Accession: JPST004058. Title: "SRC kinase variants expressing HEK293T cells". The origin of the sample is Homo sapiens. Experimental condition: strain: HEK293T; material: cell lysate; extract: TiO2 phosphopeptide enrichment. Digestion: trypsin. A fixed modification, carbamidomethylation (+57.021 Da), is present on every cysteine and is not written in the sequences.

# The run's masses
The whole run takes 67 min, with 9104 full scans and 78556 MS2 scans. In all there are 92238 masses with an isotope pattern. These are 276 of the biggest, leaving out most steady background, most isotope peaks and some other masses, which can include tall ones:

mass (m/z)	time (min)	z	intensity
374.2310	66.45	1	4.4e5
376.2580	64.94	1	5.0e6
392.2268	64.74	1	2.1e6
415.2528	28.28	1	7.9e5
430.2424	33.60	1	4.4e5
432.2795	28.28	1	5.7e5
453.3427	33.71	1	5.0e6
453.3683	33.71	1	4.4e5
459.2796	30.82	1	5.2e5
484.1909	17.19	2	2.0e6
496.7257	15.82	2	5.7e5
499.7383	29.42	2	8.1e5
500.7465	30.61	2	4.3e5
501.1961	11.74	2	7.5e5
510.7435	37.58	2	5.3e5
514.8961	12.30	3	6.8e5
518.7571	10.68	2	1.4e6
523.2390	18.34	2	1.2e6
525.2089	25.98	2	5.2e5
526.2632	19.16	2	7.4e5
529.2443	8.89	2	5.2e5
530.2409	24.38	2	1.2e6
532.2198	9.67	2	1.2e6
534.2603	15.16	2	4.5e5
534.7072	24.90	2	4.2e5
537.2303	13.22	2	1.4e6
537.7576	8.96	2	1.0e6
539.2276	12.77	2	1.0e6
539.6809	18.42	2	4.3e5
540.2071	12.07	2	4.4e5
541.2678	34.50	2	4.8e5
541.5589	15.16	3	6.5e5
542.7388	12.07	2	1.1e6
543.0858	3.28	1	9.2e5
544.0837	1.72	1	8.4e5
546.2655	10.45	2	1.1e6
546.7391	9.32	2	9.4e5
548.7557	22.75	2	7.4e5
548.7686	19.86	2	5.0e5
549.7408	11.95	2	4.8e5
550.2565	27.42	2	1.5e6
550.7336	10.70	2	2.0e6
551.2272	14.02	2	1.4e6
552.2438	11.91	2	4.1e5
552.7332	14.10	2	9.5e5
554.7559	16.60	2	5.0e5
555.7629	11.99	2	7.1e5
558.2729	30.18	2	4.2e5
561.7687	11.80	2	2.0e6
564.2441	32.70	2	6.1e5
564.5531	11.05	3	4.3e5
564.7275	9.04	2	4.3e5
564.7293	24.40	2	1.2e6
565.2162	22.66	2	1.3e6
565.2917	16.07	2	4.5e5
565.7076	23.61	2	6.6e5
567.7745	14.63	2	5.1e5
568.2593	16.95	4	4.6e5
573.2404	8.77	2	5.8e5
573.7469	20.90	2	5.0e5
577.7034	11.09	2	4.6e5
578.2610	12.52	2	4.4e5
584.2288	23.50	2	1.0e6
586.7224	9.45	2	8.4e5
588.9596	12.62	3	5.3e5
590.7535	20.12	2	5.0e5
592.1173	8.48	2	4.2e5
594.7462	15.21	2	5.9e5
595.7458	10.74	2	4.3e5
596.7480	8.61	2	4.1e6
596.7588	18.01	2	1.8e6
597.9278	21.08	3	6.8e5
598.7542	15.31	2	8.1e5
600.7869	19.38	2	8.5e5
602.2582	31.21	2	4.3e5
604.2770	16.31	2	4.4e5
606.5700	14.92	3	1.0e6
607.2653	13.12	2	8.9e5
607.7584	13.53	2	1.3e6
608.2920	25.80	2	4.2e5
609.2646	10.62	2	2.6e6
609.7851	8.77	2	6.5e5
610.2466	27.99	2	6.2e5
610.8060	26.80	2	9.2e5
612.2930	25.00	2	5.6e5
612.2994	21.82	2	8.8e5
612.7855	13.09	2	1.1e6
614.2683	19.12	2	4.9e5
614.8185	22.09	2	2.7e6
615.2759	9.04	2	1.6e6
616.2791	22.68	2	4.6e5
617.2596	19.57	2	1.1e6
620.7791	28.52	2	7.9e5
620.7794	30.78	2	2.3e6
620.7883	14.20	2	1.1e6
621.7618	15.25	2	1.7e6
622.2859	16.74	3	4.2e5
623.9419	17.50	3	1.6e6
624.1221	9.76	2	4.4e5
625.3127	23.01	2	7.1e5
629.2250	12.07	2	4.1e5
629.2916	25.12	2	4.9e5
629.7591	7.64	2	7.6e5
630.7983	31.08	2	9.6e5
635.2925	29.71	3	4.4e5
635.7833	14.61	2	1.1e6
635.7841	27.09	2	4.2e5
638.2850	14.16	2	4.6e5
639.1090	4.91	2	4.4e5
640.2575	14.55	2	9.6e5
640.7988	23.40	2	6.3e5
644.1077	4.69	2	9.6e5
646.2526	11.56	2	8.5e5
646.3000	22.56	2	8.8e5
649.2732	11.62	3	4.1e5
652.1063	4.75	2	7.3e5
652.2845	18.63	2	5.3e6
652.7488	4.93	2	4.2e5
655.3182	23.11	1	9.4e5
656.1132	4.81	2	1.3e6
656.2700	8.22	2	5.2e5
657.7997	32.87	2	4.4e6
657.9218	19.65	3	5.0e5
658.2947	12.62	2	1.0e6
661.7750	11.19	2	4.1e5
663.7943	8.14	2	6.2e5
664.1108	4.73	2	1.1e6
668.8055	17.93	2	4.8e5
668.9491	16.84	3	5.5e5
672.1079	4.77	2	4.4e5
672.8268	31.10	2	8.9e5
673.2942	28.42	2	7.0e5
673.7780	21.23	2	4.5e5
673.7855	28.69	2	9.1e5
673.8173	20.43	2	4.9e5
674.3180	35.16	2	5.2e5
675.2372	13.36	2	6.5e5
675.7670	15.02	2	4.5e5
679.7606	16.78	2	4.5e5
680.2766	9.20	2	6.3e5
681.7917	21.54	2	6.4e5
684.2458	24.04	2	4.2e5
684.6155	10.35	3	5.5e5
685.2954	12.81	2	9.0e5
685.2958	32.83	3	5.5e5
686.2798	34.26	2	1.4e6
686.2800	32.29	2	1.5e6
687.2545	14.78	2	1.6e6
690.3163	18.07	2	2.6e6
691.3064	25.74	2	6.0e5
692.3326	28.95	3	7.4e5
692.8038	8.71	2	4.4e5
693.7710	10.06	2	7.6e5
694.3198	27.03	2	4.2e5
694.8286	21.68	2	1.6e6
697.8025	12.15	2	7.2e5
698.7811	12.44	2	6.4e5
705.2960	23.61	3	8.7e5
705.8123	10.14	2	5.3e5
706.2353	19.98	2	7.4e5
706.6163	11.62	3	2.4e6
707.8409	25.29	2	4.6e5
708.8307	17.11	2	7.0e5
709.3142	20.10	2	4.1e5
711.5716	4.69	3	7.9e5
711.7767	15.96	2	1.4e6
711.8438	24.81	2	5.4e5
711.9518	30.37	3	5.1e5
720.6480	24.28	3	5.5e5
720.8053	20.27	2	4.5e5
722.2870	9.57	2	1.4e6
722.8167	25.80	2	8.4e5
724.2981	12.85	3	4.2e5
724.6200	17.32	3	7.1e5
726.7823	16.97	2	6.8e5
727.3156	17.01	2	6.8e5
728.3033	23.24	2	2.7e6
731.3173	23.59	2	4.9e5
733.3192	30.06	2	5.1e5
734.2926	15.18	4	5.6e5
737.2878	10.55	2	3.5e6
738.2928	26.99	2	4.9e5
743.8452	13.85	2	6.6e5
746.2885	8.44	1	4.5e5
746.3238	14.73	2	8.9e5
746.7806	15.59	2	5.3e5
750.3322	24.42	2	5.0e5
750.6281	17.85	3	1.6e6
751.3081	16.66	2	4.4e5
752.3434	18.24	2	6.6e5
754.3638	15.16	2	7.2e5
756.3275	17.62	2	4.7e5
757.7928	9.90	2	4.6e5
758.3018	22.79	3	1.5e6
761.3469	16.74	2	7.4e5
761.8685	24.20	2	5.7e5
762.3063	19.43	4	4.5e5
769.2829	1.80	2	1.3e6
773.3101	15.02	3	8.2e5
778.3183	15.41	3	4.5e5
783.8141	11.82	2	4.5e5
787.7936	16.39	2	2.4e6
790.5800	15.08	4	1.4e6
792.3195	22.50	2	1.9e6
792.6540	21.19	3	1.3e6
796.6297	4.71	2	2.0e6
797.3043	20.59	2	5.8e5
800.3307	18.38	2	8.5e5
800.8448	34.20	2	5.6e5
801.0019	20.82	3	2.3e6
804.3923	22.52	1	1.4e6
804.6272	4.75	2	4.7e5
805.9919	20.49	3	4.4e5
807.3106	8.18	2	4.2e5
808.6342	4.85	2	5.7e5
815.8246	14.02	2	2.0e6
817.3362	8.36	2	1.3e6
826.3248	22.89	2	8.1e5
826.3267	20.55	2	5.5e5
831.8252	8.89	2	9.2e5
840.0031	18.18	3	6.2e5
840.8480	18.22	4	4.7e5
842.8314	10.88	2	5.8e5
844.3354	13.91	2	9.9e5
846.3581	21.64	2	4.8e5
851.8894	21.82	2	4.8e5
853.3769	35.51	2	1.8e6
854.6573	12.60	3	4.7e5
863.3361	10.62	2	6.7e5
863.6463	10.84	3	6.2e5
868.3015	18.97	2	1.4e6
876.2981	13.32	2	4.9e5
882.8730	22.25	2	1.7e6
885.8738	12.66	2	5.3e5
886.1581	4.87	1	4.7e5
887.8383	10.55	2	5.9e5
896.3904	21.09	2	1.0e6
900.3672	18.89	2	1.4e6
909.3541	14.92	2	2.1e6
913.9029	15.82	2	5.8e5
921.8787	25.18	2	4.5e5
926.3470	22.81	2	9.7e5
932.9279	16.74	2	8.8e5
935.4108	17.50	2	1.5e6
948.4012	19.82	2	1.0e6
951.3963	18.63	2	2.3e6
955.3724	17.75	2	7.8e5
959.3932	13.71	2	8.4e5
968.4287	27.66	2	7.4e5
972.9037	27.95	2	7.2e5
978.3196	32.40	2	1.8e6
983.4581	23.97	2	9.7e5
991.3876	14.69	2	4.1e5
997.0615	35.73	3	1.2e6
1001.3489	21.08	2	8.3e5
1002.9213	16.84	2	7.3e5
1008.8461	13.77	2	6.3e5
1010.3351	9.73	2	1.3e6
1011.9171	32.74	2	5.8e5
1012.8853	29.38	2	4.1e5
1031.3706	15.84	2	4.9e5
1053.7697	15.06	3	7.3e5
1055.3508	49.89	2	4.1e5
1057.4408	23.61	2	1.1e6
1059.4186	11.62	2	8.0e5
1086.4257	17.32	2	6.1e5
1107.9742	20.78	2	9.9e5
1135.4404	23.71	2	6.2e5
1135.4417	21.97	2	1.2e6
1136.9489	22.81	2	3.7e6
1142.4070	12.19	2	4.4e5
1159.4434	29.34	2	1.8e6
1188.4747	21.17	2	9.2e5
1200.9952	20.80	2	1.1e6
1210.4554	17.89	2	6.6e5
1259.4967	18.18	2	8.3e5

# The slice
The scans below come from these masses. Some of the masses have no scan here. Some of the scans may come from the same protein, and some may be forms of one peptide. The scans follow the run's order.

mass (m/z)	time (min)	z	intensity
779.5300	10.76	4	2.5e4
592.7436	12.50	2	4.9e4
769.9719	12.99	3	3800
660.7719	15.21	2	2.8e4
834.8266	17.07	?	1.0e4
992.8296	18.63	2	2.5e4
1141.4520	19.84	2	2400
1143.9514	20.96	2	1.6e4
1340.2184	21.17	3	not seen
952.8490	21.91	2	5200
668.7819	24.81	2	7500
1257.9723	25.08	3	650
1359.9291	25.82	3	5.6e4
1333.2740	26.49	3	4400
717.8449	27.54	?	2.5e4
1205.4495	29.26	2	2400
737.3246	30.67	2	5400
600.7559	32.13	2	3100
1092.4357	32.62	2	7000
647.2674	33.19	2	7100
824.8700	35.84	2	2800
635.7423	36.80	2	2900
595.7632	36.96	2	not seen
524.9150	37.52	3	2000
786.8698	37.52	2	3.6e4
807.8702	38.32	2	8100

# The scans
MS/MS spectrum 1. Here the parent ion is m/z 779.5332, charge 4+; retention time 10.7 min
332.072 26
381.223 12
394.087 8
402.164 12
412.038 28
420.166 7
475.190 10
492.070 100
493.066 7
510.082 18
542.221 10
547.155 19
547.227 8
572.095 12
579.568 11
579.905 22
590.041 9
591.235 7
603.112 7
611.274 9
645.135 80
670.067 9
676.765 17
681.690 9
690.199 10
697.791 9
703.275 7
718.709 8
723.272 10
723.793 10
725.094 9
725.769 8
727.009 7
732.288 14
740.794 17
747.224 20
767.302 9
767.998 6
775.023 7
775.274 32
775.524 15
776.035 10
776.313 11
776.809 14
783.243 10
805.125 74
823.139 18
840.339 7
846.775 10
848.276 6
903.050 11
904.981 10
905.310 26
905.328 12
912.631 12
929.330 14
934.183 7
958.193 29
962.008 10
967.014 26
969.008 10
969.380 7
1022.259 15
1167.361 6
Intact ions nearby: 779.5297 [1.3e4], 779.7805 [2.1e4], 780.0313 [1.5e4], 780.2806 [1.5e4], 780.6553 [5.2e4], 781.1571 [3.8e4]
Fragment ions: none made
Plausible peptides: no reliable match

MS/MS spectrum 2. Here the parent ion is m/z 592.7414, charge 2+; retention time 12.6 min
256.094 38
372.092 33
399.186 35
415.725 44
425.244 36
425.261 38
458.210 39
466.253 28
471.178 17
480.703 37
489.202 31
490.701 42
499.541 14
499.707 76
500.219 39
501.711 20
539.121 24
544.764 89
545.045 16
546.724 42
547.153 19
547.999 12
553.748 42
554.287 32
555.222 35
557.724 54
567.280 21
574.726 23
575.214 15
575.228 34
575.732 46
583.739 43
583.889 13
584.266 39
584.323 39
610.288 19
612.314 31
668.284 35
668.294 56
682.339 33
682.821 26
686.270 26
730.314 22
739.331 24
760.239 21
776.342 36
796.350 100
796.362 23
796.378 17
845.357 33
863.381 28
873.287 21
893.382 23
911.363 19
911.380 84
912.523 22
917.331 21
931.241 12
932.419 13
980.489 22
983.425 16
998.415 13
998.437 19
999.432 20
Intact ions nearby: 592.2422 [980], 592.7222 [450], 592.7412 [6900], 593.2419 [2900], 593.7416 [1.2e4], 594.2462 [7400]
Fragment ions:
ion	m/z
y3	425.26
y4	668.29
y5	739.33
y6	796.35
y7	911.38
y8	998.42
y8(2+)	499.71
b8	873.29
y7-18	893.38
y8-18(2+)	490.70
y9-18(2+)	555.22
b3-18	256.09
precursor-18(2+)	583.74
Plausible peptides:
1) GESDGAY[Phospho]IHR (prob. 99%)

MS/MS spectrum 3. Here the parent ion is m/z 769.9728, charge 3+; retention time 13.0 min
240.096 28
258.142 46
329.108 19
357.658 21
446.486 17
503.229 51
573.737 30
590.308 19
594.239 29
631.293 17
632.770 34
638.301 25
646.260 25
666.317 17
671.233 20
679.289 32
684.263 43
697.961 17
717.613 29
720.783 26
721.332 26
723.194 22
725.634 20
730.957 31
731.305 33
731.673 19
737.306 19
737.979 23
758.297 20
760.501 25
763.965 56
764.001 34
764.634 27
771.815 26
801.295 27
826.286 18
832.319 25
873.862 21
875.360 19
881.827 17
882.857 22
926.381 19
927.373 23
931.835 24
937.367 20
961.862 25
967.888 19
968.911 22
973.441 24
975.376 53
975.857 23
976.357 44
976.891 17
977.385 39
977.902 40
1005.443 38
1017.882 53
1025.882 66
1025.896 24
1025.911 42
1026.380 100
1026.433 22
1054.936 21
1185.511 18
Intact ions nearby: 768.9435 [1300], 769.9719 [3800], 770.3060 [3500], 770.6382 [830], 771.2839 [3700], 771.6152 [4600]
Fragment ions:
ion	m/z
y5	590.31
y9	1005.44
y9(2+)	503.23
y16(2+)	931.84
y17(2+)	975.38
y18(2+)	1025.88
b3	258.14
y13-98(2+)	731.31
y15-98(2+)	832.32
y16-98(2+)	882.86
y17-98(2+)	926.38
y18-98(2+)	976.89
y19-98(2+)	1026.43
y20-98(2+)	1054.94
precursor-98(3+)	737.31
precursor-18(3+)	763.97
y18(2+)+i	1026.38
Plausible peptides:
1) TGVTSTSDS[Phospho]EEEGDDQEGEKK (prob. 65%)
2) TGVTSTS[Phospho]DSEEEGDDQEGEKK (prob. 20%)

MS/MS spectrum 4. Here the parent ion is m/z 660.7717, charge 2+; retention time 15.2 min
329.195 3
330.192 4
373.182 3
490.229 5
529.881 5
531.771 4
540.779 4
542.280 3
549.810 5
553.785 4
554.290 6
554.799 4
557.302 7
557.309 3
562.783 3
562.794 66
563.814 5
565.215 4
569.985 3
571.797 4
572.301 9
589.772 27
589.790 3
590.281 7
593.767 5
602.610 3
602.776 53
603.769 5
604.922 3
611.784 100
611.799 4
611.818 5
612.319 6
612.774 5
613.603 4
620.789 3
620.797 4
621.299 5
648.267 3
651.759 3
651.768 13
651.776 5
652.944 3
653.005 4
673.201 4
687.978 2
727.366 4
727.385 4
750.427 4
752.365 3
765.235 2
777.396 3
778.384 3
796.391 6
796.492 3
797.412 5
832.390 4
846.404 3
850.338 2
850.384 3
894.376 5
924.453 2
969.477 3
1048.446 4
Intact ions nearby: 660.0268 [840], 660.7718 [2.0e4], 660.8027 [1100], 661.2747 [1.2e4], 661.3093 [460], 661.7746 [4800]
Fragment ions:
ion	m/z
y3	329.20
b3	373.18
b5	557.30
y5-98	565.22
y8-98	850.38
b7-98	727.37
b8-98	894.38
b10-98	1048.45
precursor-98(2+)	611.78
precursor-18(2+)	651.77
Plausible peptides:
1) RTDALTS[Phospho]S[Phospho]PGR (prob. 90%)
2) RTDALT[Phospho]SS[Phospho]PGR (prob. 5%)

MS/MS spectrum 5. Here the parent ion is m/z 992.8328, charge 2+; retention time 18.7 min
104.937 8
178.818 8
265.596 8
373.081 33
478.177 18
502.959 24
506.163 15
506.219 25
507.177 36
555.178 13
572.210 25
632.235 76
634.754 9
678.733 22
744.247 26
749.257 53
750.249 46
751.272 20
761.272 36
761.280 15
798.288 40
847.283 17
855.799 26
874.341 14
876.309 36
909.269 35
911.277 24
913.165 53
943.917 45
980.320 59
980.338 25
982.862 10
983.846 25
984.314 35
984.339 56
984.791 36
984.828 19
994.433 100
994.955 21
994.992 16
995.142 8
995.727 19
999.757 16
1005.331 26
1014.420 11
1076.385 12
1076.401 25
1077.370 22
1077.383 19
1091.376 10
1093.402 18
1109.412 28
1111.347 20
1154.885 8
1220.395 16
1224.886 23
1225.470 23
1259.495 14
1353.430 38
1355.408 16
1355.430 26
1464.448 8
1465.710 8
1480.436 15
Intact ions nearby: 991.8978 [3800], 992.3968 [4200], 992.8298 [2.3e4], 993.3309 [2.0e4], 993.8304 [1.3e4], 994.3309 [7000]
Fragment ions:
ion	m/z
y4	506.22
y5	749.26
y6	909.27
y7	980.32
y8(2+)	555.18
y10	1353.43
b5	632.24
b6	761.28
b7	876.31
b8	1005.33
b9	1076.39
y11-17	1464.45
b3-18	373.08
b6-17	744.25
precursor-17(2+)	984.31
Plausible peptides:
1) DCDLQEDEACY[Phospho]NCGR (prob. 99%)

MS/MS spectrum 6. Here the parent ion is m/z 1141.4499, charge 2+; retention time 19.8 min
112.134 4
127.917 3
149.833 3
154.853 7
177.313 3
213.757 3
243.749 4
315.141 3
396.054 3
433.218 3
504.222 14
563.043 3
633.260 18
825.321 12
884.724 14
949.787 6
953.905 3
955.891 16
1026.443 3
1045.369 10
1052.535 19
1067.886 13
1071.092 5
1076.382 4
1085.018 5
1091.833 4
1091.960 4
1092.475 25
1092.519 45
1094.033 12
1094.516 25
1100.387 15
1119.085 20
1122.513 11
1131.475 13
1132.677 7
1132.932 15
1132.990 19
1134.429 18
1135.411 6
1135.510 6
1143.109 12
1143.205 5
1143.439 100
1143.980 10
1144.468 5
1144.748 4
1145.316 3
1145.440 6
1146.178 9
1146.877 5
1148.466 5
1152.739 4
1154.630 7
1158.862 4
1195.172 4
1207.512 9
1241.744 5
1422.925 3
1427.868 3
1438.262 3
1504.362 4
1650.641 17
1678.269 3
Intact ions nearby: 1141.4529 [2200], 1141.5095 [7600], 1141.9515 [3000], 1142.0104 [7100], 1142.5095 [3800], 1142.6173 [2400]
Fragment ions:
ion	m/z
y8	1076.38
y13(2+)	825.32
b5	504.22
b6	633.26
b10	1092.48
precursor-17(2+)	1132.93
Plausible peptides:
1) NNFGAEPPHQNGECY[Phospho]PNEK (prob. 60%)

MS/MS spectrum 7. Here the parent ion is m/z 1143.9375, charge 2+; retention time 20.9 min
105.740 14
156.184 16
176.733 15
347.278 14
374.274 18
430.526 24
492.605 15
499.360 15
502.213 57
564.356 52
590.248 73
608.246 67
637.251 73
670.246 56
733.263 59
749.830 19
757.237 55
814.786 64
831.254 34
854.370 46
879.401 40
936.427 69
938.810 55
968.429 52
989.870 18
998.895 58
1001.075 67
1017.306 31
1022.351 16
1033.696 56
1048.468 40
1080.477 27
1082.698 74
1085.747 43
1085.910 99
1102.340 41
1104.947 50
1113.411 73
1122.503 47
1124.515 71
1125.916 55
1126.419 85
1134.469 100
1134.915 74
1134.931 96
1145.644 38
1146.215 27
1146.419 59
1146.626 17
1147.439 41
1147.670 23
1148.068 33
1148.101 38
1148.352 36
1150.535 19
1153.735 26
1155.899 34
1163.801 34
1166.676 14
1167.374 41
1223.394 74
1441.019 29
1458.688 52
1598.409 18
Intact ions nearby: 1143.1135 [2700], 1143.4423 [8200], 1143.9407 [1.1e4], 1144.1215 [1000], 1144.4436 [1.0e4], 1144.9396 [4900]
Fragment ions: none made
Plausible peptides: not identified

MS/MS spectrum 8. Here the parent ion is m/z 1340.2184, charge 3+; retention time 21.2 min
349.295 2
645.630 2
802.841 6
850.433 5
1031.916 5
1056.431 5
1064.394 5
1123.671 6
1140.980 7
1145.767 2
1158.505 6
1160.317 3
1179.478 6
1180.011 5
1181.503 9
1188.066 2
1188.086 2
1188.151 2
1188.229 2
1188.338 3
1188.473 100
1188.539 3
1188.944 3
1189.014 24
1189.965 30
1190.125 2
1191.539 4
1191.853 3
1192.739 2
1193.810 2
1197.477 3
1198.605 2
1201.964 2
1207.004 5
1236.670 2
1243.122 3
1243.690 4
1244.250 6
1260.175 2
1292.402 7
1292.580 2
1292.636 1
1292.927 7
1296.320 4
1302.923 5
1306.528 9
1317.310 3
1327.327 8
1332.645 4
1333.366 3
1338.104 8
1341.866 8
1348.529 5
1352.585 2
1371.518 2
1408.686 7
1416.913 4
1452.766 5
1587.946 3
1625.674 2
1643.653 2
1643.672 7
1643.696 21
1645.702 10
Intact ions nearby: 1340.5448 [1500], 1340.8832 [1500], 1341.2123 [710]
Fragment ions: none made
Plausible peptides: unidentified

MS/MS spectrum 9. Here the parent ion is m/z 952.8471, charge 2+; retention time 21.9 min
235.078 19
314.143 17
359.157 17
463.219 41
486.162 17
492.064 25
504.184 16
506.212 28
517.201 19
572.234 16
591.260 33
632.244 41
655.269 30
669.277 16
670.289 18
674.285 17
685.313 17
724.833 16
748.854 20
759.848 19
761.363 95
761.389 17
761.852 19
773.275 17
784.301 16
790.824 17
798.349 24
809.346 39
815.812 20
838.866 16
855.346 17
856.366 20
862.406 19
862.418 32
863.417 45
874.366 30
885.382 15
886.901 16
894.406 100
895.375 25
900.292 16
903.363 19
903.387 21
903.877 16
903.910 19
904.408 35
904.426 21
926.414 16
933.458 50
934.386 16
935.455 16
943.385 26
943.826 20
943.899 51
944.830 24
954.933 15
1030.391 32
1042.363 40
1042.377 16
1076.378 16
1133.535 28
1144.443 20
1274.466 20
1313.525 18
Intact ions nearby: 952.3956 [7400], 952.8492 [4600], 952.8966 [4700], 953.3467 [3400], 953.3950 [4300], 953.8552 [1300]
Relative to scan 5, this peptide measures about 79.97 Da lighter. Shared peaks include that scan's b5, b9 and y4. Moved by the same mass: scan 5's y5 to 669.28.
Fragment ions:
ion	m/z
y4	506.21
y5	669.28
b4	504.18
b5	632.24
b9	1076.38
b4-18	486.16
precursor-18(2+)	943.83
Plausible peptides:
1) DCDLQEDEACYNCGR (prob. 90%)

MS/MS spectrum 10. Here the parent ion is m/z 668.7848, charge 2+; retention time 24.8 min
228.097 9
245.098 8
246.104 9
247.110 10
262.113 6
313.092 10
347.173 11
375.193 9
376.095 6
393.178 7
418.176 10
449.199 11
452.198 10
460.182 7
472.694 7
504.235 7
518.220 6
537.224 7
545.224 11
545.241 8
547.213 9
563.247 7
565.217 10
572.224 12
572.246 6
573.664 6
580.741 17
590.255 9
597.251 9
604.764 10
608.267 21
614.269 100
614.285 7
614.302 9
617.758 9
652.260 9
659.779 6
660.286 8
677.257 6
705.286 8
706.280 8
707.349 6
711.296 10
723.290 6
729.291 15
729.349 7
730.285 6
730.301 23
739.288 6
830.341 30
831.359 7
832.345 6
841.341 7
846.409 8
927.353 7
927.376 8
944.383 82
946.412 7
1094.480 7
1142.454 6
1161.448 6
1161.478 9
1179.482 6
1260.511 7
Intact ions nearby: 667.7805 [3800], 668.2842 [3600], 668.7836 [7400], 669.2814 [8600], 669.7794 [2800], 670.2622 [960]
Fragment ions:
ion	m/z
y4	614.27
y5	729.29
y6	830.34
y7	944.38
y7(2+)	472.69
b3	246.10
b4	393.18
b6	608.27
b7	723.29
y4-17	597.25
y5-18	711.30
y7-17	927.35
y8-18(2+)	537.22
y9-17	1161.45
y9-18(2+)	580.74
b3-18	228.10
b6-18	590.26
b7-18	705.29
precursor-18(2+)	659.78
precursor-18(2+)+i	660.29
Plausible peptides:
1) SASFNTDPY[Phospho]VR (prob. 99%)

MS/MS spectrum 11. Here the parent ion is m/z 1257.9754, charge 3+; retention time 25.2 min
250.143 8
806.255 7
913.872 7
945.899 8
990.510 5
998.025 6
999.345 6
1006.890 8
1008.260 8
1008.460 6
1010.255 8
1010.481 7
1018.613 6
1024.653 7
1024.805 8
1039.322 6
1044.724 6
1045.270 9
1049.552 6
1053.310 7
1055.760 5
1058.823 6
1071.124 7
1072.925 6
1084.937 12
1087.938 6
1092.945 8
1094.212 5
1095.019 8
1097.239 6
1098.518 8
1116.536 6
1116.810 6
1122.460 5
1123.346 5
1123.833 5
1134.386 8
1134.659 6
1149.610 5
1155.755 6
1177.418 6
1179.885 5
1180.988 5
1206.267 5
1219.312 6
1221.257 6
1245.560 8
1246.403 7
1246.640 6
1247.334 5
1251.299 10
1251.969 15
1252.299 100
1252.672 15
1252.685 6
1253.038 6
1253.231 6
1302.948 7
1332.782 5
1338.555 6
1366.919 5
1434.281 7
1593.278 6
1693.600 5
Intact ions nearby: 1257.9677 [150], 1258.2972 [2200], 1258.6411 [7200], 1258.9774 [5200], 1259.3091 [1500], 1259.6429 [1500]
Fragment ions: none made
Plausible peptides: unidentified

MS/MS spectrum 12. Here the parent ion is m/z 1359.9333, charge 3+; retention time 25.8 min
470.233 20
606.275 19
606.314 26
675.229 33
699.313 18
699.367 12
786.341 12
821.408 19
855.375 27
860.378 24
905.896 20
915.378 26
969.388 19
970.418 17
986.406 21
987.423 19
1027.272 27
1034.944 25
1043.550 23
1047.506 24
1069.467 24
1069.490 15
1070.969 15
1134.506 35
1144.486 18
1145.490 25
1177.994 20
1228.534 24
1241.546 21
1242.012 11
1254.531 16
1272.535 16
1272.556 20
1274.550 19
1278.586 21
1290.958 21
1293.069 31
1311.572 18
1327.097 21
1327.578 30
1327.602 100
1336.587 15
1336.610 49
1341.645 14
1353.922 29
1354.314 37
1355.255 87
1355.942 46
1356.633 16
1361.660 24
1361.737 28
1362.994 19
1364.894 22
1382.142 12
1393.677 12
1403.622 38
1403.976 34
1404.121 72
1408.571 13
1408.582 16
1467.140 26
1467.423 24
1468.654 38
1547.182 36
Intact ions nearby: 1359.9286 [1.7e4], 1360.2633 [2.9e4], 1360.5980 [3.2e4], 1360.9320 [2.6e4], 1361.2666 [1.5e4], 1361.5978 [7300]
Fragment ions:
ion	m/z
y5	606.28
y15(2+)	855.38
y16(2+)	905.90
y19(2+)	1069.47
y22(2+)	1241.55
y25(2+)	1403.62
b4	470.23
b6	699.31
b7	786.34
b8	915.38
b9	986.41
b11	1144.49
b12	1272.54
b9-17	969.39
b12-18	1254.53
precursor-18(3+)	1353.92
b11+i	1145.49
y25(2+)+i	1404.12
Plausible peptides:
1) NVQQDNSEAGTQPQVQTDAQQTSQS[Phospho]PPSPELTSEENK (prob. 60%)
2) NVQQDNSEAGTQPQVQTDAQQTSQSPPS[Phospho]PELTSEENK (prob. 15%)
3) NVQQDNSEAGTQPQVQTDAQQTS[Phospho]QSPPSPELTSEENK (prob. 10%)

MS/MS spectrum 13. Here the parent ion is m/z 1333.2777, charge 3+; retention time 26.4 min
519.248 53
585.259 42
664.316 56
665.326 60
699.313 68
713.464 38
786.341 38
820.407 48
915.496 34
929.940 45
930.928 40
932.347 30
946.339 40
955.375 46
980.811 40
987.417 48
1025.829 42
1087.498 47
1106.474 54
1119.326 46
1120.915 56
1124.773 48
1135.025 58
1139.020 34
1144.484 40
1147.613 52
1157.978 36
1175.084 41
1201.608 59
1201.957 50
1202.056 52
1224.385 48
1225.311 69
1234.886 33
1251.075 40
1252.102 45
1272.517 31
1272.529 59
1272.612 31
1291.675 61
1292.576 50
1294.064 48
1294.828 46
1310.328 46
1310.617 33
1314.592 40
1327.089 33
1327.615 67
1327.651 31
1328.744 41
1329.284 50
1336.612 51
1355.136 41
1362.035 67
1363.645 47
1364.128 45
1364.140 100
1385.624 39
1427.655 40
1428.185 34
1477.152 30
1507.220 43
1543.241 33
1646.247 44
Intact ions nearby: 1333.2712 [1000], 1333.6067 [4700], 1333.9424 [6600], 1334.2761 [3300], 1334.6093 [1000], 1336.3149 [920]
Fragment ions:
ion	m/z
y4	519.25
y7	820.41
y12	1327.65
y12(2+)	664.32
y17(2+)	929.94
y23(2+)	1251.08
y25(2+)	1363.65
y26(2+)	1427.66
b5	585.26
b6	699.31
b7	786.34
b11	1144.48
b12	1272.53
y12-17	1310.62
y25-17(2+)	1355.14
precursor-17(3+)	1327.62
y25(2+)+i	1364.14
Plausible peptides:
1) NVQQDNSEAGTQPQVQTDAQQTSQSPPSPELTSEENK (prob. 90%)

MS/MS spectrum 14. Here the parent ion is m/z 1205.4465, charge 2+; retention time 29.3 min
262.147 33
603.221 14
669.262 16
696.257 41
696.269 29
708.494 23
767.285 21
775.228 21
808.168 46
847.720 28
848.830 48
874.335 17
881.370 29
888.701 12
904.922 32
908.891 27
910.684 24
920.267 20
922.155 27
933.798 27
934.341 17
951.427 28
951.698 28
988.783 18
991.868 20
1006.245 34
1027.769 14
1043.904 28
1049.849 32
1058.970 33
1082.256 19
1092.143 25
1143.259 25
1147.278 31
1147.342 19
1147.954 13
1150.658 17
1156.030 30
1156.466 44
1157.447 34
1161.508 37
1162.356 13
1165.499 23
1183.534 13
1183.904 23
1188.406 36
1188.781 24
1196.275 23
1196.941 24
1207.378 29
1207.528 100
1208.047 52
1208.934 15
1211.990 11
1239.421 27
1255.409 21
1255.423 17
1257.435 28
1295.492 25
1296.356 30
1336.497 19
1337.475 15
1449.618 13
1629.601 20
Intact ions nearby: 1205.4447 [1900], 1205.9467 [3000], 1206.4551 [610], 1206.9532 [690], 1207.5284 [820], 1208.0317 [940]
Fragment ions:
ion	m/z
y2	262.15
y5	603.22
y8	874.34
y12	1336.50
b6	696.26
b10	1255.42
y15-18(2+)	848.83
b10-98	1157.45
precursor-98(2+)	1156.47
precursor-17(2+)	1196.94
Plausible peptides:
1) GSDYSWSYQT[Phospho]PPSSPSSSS[Phospho]SR (prob. 25%)
2) GSDYSWSYQT[Phospho]PPSSPSSSSS[Phospho]R (prob. 5%)
3) GSDYSWSYQT[Phospho]PPSSPS[Phospho]SSSSR (prob. 5%)
4) GSDYSWSYQT[Phospho]PPSSPSSS[Phospho]SSR (prob. 5%)

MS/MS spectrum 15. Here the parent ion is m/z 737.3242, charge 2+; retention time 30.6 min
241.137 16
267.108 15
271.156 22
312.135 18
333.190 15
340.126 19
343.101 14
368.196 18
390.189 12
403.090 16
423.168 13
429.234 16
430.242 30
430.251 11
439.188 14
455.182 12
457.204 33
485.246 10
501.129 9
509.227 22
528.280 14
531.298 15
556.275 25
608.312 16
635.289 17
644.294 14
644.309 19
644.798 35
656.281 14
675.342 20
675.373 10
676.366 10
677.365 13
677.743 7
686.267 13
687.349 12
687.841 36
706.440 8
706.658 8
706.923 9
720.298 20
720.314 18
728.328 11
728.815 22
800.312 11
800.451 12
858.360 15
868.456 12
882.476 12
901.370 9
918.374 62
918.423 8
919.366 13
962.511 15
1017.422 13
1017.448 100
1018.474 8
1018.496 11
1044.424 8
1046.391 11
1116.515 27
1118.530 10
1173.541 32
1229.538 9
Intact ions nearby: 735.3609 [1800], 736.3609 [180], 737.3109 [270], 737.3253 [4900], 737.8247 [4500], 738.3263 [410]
Fragment ions:
ion	m/z
y2	333.19
y3	430.24
y4	531.30
y6	675.34
y7	918.37
y8	1017.45
y8(2+)	509.23
y9	1116.52
y10	1173.54
y12(2+)	644.29
b6	457.20
b7	556.28
y12-18(2+)	635.29
b5-18	340.13
b6-18	439.19
a7	528.28
precursor-18(2+)	728.33
precursor-17(2+)	728.82
Plausible peptides:
1) ADGGGVVY[Phospho]SGTPWK (prob. 99%)

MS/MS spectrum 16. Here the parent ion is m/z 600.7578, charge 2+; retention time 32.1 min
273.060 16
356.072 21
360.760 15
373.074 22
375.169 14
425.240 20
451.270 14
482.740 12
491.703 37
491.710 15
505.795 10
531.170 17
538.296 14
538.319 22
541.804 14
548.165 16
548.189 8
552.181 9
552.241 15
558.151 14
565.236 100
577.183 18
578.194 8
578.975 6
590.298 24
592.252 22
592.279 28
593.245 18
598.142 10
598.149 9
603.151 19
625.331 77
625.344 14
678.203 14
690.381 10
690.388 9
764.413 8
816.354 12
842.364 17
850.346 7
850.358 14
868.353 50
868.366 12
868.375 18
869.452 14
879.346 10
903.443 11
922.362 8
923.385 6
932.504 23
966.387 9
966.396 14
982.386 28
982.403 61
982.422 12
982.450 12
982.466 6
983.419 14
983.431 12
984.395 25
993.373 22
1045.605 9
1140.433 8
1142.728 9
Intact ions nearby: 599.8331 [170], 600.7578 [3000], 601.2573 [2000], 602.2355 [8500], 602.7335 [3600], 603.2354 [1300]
Fragment ions:
ion	m/z
y3	451.27
y4	538.30
y5	625.33
y6	868.37
y7	982.40
y7(2+)	491.70
y8(2+)	565.24
y6-18	850.35
precursor-17(2+)	592.25
Plausible peptides:
1) AFNY[Phospho]SSYLR (prob. 99%)

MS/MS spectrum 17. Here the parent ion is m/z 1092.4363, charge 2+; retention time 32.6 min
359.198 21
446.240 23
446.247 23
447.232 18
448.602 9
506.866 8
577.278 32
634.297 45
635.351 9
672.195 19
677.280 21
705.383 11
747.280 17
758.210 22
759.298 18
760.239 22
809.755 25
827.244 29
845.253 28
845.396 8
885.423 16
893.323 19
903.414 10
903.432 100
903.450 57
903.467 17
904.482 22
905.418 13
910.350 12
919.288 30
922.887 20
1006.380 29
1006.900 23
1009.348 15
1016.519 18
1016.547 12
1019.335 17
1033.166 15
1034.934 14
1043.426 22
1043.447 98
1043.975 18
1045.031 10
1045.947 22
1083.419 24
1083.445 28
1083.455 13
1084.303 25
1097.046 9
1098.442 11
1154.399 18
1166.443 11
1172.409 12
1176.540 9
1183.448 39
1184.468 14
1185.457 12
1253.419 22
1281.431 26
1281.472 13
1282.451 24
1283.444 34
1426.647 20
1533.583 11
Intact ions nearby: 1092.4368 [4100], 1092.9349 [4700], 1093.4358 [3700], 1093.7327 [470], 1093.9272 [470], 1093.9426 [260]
Fragment ions:
ion	m/z
y3	359.20
y4	446.24
y5	577.28
y6	634.30
y9	903.43
y10	1016.52
y11	1176.54
y13	1426.65
y18(2+)	1006.38
b7	758.21
b8	845.25
b11	1281.43
y9-18	885.42
b8-98	747.28
b8-18	827.24
b9-98	910.35
b11-98	1183.45
precursor-98(2+)	1043.45
precursor-18(2+)	1083.42
Plausible peptides:
1) TASDTDS[Phospho]SYCIPTAGMSPSR (prob. 50%)
2) T[Phospho]ASDTDSSYCIPTAGMSPSR (prob. 15%)
3) TASDT[Phospho]DSSYCIPTAGMSPSR (prob. 15%)
4) TAS[Phospho]DTDSSYCIPTAGMSPSR (prob. 10%)

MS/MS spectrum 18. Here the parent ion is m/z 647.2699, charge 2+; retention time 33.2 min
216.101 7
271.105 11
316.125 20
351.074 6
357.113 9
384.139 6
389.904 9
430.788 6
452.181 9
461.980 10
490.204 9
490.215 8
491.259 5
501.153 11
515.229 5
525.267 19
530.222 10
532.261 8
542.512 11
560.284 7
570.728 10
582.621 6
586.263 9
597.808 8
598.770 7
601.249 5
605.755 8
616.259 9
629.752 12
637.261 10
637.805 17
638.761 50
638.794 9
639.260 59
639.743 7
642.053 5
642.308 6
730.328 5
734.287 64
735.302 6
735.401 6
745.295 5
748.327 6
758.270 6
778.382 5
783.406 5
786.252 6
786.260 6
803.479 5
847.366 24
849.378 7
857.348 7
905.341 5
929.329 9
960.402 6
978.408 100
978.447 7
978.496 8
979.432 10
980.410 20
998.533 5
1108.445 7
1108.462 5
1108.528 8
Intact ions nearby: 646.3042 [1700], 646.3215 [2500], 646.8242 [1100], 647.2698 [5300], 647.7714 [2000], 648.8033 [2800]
Fragment ions:
ion	m/z
y5	491.26
y6	734.29
y7	847.37
y8	978.41
b2	316.13
y8-18	960.40
b7-18	929.33
precursor-17(2+)	638.76
precursor-17(2+)+i	639.26
Plausible peptides:
1) WEMIY[Phospho]SGATR (prob. 90%)

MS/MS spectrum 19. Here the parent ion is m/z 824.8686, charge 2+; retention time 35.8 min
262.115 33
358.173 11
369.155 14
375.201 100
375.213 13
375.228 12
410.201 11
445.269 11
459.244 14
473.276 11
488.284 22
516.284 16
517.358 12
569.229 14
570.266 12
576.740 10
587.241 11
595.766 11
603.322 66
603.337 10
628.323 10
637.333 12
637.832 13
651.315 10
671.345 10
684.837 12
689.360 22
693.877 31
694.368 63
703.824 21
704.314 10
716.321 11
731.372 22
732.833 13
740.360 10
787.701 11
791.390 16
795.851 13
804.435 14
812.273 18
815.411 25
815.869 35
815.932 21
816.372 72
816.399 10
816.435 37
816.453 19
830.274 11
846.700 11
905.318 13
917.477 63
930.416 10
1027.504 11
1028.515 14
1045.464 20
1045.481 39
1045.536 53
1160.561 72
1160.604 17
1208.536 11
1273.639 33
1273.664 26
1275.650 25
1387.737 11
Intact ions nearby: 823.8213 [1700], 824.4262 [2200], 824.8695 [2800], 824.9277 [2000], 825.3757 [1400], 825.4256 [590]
Fragment ions:
ion	m/z
y4	473.28
y6	689.36
y8	1045.46
y9	1208.54
y11(2+)	703.82
y6-18	671.35
y9-18(2+)	595.77
b6-17	587.24
b7-17	830.27
precursor-18(2+)	815.87
precursor-17(2+)	816.37
Plausible peptides:
1) QGGPTYY[Phospho]IDTNALR (prob. 90%)
Likely co-fragmented peptide: NFILDQTNVSAAAQR (2+), giving b3 375.20, b4 488.28, y6 603.32, b6 731.37, y8 816.44, y9 917.48, b9 1045.54, y11 1160.56

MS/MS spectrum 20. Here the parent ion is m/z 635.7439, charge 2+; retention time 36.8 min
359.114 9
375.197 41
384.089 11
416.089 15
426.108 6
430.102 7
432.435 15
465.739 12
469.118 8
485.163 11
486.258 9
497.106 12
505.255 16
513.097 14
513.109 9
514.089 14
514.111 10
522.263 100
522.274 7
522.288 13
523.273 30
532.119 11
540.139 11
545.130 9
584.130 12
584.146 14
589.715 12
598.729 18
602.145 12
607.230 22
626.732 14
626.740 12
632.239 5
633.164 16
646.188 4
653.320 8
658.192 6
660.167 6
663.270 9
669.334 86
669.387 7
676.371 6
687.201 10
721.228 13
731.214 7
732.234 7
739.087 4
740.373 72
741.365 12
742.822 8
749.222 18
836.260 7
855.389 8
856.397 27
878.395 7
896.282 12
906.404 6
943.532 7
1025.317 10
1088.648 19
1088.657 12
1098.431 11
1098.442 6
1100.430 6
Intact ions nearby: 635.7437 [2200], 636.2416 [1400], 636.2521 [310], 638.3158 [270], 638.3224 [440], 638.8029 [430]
Fragment ions:
ion	m/z
y3	375.20
y4	522.26
y5	669.33
y6	740.37
y7	855.39
y8	1098.43
y9(2+)	607.23
b3	416.09
b5	602.15
b6	749.22
b7	896.28
b8	1025.32
y9-17(2+)	598.73
b4-18	513.10
b5-18	584.15
b6-18	731.21
precursor-18(2+)	626.74
int. Y[Phospho]DA	430.10
int. DY[Phospho]DA	545.13
Plausible peptides:
1) GDY[Phospho]DAFFEAR (prob. 99%)

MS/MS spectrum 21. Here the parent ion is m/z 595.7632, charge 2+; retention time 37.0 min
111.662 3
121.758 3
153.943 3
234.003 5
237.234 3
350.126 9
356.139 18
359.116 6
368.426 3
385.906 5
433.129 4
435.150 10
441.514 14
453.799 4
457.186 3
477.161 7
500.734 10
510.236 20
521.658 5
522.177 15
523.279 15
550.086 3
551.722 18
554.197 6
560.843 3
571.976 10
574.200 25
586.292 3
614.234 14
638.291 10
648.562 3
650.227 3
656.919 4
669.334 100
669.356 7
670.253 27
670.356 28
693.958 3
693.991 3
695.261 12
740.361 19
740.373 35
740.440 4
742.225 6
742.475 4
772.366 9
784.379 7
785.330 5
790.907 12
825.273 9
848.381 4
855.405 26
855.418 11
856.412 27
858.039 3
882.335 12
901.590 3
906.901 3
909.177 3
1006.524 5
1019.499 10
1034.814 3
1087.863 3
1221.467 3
Relative to scan 20, the neutral mass is about 79.96 Da lighter. The peaks in common include that scan's y5, y6 and y7. Shifted by that mass: scan 20's b5 to 522.18.
Fragment ions:
ion	m/z
y5	669.33
y6	740.37
y7	855.41
b5	522.18
y8-18(2+)	500.73
b4-18	433.13
y7+i	856.41
Plausible peptides:
1) GDYDAFFEAR (prob. 80%)

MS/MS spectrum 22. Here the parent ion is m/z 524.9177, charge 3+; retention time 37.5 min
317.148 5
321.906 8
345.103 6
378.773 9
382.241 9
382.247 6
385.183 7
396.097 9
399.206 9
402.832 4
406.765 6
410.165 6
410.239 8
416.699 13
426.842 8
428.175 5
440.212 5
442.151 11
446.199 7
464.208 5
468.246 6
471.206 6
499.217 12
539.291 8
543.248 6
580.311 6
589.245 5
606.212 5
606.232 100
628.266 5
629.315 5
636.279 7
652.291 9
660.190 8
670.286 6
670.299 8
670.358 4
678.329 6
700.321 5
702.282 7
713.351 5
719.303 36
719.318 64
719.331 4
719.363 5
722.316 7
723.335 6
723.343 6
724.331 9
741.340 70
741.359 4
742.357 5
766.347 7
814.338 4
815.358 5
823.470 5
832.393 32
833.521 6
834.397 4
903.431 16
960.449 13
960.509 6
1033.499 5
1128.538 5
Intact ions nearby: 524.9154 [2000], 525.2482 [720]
Fragment ions:
ion	m/z
y4	606.23
y5	719.32
y6	832.39
y6(2+)	416.70
y7	903.43
y8	960.45
y10	1128.54
b7	670.30
b8	741.34
y5-17	702.28
y6-17	815.36
b7-18	652.29
b8-18	723.34
int. PAGAI	410.24
Plausible peptides:
1) ELSDPAGAIIY[Phospho]TSR (prob. 90%)

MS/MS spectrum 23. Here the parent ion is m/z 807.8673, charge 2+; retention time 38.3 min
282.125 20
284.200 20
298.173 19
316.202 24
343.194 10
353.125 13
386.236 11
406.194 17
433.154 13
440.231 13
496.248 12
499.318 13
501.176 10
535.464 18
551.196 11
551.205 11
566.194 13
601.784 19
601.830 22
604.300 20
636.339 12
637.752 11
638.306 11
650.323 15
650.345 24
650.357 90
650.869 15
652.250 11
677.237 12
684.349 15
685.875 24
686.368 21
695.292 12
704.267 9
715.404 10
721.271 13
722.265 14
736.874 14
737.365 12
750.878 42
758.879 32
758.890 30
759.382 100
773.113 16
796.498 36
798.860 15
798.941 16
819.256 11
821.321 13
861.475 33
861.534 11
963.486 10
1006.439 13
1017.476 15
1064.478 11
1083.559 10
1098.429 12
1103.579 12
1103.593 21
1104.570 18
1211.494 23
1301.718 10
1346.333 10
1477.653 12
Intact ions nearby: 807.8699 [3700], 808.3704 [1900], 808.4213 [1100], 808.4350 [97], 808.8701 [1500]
Fragment ions:
ion	m/z
y4	386.24
y5	499.32
y8	796.50
y9	963.49
y13	1477.65
b4	551.21
b5	652.25
b6	819.26
y3-17	298.17
b6-98	721.27
b10-18	1211.49
b11-98(2+)	601.78
precursor-98(2+)	758.88
precursor-18(2+)	798.86
Plausible peptides:
1) HY[Phospho]GITS[Phospho]PISLAAPK (prob. 98%)

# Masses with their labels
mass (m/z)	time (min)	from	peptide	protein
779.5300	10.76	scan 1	unknown	-
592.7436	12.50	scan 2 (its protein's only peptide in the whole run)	GESDGAY[Phospho]IHR	CCDC137 (rests on one peptide)
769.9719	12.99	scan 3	TGVTSTSDS[Phospho]EEEGDDQEGEKK (site uncertain)	PSIP1
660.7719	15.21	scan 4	RTDALTS[Phospho]S[Phospho]PGR (site uncertain)	MCM2
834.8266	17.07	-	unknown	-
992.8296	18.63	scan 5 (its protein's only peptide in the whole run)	DCDLQEDEACY[Phospho]NCGR	CNBP (rests on one peptide)
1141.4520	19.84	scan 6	NNFGAEPPHQNGECY[Phospho]PNEK (uncertain)	HSPH1, if the peptide is right
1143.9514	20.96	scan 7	unknown	-
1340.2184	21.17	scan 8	unknown	-
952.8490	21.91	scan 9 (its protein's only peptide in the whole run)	DCDLQEDEACYNCGR	CNBP (rests on one peptide)
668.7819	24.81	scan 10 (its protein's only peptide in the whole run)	SASFNTDPY[Phospho]VR	AGO2 (rests on one peptide)
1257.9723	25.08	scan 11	unknown	-
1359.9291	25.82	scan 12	NVQQDNSEAGTQPQVQTDAQQTSQS[Phospho]PPSPELTSEENK (site uncertain)	HSPH1
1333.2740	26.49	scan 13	NVQQDNSEAGTQPQVQTDAQQTSQSPPSPELTSEENK	HSPH1
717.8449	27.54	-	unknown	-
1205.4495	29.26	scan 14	GSDYSWSYQT[Phospho]PPSSPSSSS[Phospho]SR (only a guess)	MTSS2, if the peptide is right
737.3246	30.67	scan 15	ADGGGVVY[Phospho]SGTPWK	TENT4B (or a close relative)
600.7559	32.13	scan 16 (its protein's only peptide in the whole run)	AFNY[Phospho]SSYLR	ZNF670 (rests on one peptide)
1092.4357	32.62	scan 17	TASDTDS[Phospho]SYCIPTAGMSPSR (site uncertain)	GAB1 (or a close relative)
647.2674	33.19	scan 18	WEMIY[Phospho]SGATR	FNDC3A
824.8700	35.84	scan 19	QGGPTYY[Phospho]IDTNALR	ACTL6A
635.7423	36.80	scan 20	GDY[Phospho]DAFFEAR	SH3BGRL
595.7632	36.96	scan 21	GDYDAFFEAR (uncertain)	SH3BGRL, if the peptide is right
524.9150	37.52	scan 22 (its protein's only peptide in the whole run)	ELSDPAGAIIY[Phospho]TSR	PFAS (rests on one peptide)
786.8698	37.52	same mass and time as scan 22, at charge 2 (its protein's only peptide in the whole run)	ELSDPAGAIIY[Phospho]TSR	PFAS (rests on one peptide)
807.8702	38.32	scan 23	HY[Phospho]GITS[Phospho]PISLAAPK	PAPOLA